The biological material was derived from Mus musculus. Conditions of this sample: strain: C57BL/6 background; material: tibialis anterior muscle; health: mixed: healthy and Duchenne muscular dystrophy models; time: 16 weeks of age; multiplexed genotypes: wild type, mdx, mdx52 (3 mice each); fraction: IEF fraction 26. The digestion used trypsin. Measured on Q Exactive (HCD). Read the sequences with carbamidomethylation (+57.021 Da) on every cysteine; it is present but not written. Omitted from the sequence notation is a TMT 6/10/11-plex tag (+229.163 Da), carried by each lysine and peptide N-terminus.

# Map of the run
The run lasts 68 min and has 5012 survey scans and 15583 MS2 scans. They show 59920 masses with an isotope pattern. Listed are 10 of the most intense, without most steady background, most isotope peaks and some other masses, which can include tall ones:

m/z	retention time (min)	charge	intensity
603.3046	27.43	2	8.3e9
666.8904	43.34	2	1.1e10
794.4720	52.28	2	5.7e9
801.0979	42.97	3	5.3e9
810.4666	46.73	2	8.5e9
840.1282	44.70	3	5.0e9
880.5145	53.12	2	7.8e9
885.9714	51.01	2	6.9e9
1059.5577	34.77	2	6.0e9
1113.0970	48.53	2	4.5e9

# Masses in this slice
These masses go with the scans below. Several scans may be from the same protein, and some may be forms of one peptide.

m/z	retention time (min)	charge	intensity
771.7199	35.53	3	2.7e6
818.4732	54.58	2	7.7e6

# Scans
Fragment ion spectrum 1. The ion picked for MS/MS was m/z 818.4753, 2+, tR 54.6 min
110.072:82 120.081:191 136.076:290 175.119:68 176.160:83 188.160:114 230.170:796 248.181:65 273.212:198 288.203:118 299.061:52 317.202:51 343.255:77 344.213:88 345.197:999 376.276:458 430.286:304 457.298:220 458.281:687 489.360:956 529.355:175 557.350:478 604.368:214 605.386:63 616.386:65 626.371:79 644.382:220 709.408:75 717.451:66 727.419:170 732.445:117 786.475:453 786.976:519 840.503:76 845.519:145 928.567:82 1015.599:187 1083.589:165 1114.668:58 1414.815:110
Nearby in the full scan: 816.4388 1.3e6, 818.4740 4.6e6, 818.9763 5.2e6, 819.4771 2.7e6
Best hit: DLVSM(ox)IQDLK, 0.99
Annotation: b1 345.197, y2 489.360, intact tag 230.170, b2 458.281, p-CH4SO++ M+1 786.976, b3 557.350, y1 376.276, p-CH4SO++ 786.475, a2 430.286, b4 644.382, y7-CH4SO 1015.599, a3 529.355, b5-CH4SO 727.419, b8-CH4SO 1083.589, y4 732.445, y6-CH4SO 928.567, b4-H2O 626.371, b6-CH4SO 840.503, a4 616.386, y8-CH4SO 1114.668, a1 317.202

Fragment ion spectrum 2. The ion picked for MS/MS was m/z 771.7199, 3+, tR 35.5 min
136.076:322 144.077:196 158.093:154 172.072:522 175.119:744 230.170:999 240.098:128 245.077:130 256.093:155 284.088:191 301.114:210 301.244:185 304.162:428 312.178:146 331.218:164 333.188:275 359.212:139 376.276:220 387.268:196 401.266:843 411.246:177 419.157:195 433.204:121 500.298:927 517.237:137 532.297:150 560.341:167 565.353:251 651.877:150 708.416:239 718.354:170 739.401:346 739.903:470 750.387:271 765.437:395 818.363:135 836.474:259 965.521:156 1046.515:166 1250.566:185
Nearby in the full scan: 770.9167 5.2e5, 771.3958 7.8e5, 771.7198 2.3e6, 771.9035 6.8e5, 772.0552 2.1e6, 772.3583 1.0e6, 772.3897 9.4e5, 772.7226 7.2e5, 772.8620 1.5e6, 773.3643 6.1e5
Best hit: VKDM(ox)DLW(kyn)EQQEEER, 0.40
Annotation: intact tag 230.170, b3++ 401.266, y1 175.119, y2 304.162, p-CH4SO+++ 750.387, a1 301.244, y9 1250.566, y1-NH3 158.093, b5++ 532.297, y6 818.363, y3 433.204

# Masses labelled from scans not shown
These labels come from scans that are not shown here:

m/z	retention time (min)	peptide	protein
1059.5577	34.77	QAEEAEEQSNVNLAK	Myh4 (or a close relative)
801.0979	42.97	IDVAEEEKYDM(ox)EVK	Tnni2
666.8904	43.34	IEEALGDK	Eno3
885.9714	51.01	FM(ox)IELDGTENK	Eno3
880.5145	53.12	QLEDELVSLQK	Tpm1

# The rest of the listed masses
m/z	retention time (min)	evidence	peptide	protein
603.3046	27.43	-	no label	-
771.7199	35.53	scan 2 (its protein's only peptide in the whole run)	VKDM(ox)DLW(kyn)EQQEEER (only a guess)	Eif3a, if the peptide is right (rests on one peptide)
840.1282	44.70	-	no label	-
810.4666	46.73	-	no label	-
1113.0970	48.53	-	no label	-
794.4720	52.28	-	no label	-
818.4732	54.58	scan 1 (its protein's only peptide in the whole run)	DLVSM(ox)IQDLK	Ptprc (rests on one peptide)